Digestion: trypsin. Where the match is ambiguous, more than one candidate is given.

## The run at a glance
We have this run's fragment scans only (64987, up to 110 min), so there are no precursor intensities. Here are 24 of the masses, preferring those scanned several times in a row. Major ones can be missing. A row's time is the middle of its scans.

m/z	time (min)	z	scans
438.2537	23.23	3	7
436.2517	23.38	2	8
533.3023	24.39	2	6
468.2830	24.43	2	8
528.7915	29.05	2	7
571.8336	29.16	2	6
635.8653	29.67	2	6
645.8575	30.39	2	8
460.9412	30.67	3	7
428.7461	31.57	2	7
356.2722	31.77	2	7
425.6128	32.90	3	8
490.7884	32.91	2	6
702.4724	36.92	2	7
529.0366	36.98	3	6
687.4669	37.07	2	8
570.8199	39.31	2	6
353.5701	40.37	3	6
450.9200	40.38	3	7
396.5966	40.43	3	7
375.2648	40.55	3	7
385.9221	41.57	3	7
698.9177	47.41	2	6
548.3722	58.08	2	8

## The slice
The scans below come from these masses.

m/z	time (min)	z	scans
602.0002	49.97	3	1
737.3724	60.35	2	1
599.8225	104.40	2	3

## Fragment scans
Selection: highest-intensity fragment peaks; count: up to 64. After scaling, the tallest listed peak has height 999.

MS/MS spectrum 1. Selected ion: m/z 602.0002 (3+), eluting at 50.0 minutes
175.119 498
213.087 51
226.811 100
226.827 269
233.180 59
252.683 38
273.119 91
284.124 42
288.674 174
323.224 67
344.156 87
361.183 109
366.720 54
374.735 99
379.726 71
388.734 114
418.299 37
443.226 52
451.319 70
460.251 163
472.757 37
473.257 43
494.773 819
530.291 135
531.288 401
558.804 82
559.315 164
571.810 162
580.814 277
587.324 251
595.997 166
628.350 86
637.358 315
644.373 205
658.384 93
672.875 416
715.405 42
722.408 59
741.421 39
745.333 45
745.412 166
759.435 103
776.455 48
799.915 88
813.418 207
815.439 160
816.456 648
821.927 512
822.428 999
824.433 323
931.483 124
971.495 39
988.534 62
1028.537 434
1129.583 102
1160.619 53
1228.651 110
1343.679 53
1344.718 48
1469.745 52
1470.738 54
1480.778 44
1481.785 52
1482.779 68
Interpretation: [TMTpro]-RDVTPDATLAVADR
Chance of being right: 99%
Explained peaks:
175.119 498 y1
213.087 51 internal PD
226.811 100 unknown
226.827 269 unknown
233.180 59 unknown
252.683 38 unknown
273.119 91 y2-NH3
284.124 42 internal PDA
288.674 174 b2^2
323.224 67 unknown
344.156 87 y3-NH3
361.183 109 y3
366.720 54 unknown
374.735 99 unknown
379.726 71 b4-H2O^2
388.734 114 b4^2
418.299 37 unknown
443.226 52 y4-NH3
451.319 70 unknown
460.251 163 y4
472.757 37 unknown
473.257 43 unknown
494.773 819 b6^2
530.291 135 b7^2
531.288 401 y5
558.804 82 unknown
559.315 164 b2-NH3
571.810 162 b8-H2O^2
580.814 277 b8^2
587.324 251 unknown
595.997 166 prec-H2O^3
628.350 86 b9-H2O^2
637.358 315 b9^2
644.373 205 y6
658.384 93 b3-NH3
672.875 416 b10^2
715.405 42 unknown
722.408 59 b11^2
741.421 39 unknown
745.333 45 unknown
745.412 166 y7
759.435 103 b4-NH3
776.455 48 b4
799.915 88 unknown
813.418 207 unknown
815.439 160 b13^2
816.456 648 y8
821.927 512 unknown
822.428 999 unknown
824.433 323 unknown
931.483 124 y9
971.495 39 unknown
988.534 62 b6
1028.537 434 y10
1129.583 102 y11
1160.619 53 b8
1228.651 110 y12
1343.679 53 y13
1344.718 48 unknown
1469.745 52 unknown
1470.738 54 unknown
1480.778 44 unknown
1481.785 52 unknown
1482.779 68 unknown

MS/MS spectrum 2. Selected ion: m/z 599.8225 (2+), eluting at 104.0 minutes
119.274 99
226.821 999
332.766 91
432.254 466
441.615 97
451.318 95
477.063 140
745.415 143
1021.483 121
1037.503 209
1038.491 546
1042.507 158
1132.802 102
Interpretation: no peptide assigned

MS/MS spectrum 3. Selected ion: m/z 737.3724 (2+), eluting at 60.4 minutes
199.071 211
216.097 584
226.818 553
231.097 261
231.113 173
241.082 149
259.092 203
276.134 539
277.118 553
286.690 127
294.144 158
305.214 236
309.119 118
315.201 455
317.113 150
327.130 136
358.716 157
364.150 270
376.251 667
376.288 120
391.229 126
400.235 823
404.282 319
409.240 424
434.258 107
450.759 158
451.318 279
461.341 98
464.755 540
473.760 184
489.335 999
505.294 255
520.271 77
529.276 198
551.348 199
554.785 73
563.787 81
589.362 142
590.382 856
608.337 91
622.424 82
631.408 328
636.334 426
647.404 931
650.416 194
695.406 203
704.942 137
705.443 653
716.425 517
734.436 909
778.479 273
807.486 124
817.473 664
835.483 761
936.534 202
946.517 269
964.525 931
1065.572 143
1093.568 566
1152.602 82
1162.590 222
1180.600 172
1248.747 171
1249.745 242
Interpretation: [TMTpro]-ALTGSTEESQF
Chance of being right: 99%
Explained peaks:
199.071 211 unknown
216.097 584 internal SQ
226.818 553 unknown
231.097 261 internal TE
231.113 173 unknown
241.082 149 internal EE-H2O
259.092 203 internal EE
276.134 539 y2-H2O
277.118 553 y2-NH3
286.690 127 unknown
294.144 158 y2
305.214 236 cleaved tag
309.119 118 unknown
315.201 455 unknown
317.113 150 unknown
327.130 136 unknown
358.716 157 unknown
364.150 270 y3-NH3
376.251 667 b1
376.288 120 unknown
391.229 126 unknown
400.235 823 unknown
404.282 319 unknown
409.240 424 unknown
434.258 107 unknown
450.759 158 unknown
451.318 279 unknown
461.341 98 a2
464.755 540 unknown
473.760 184 unknown
489.335 999 b2
505.294 255 unknown
520.271 77 unknown
529.276 198 unknown
551.348 199 unknown
554.785 73 unknown
563.787 81 unknown
589.362 142 unknown
590.382 856 b3
608.337 91 unknown
622.424 82 unknown
631.408 328 unknown
636.334 426 unknown
647.404 931 b4
650.416 194 unknown
695.406 203 unknown
704.942 137 unknown
705.443 653 unknown
716.425 517 b5-H2O
734.436 909 b5
778.479 273 unknown
807.486 124 a6
817.473 664 b6-H2O
835.483 761 b6
936.534 202 a7
946.517 269 b7-H2O
964.525 931 b7
1065.572 143 a8
1093.568 566 b8
1152.602 82 a9
1162.590 222 b9-H2O
1180.600 172 b9
1248.747 171 unknown
1249.745 242 unknown

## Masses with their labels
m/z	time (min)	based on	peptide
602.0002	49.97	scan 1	[TMTpro]-RDVTPDATLAVADR
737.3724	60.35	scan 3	[TMTpro]-ALTGSTEESQF
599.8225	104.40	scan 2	no label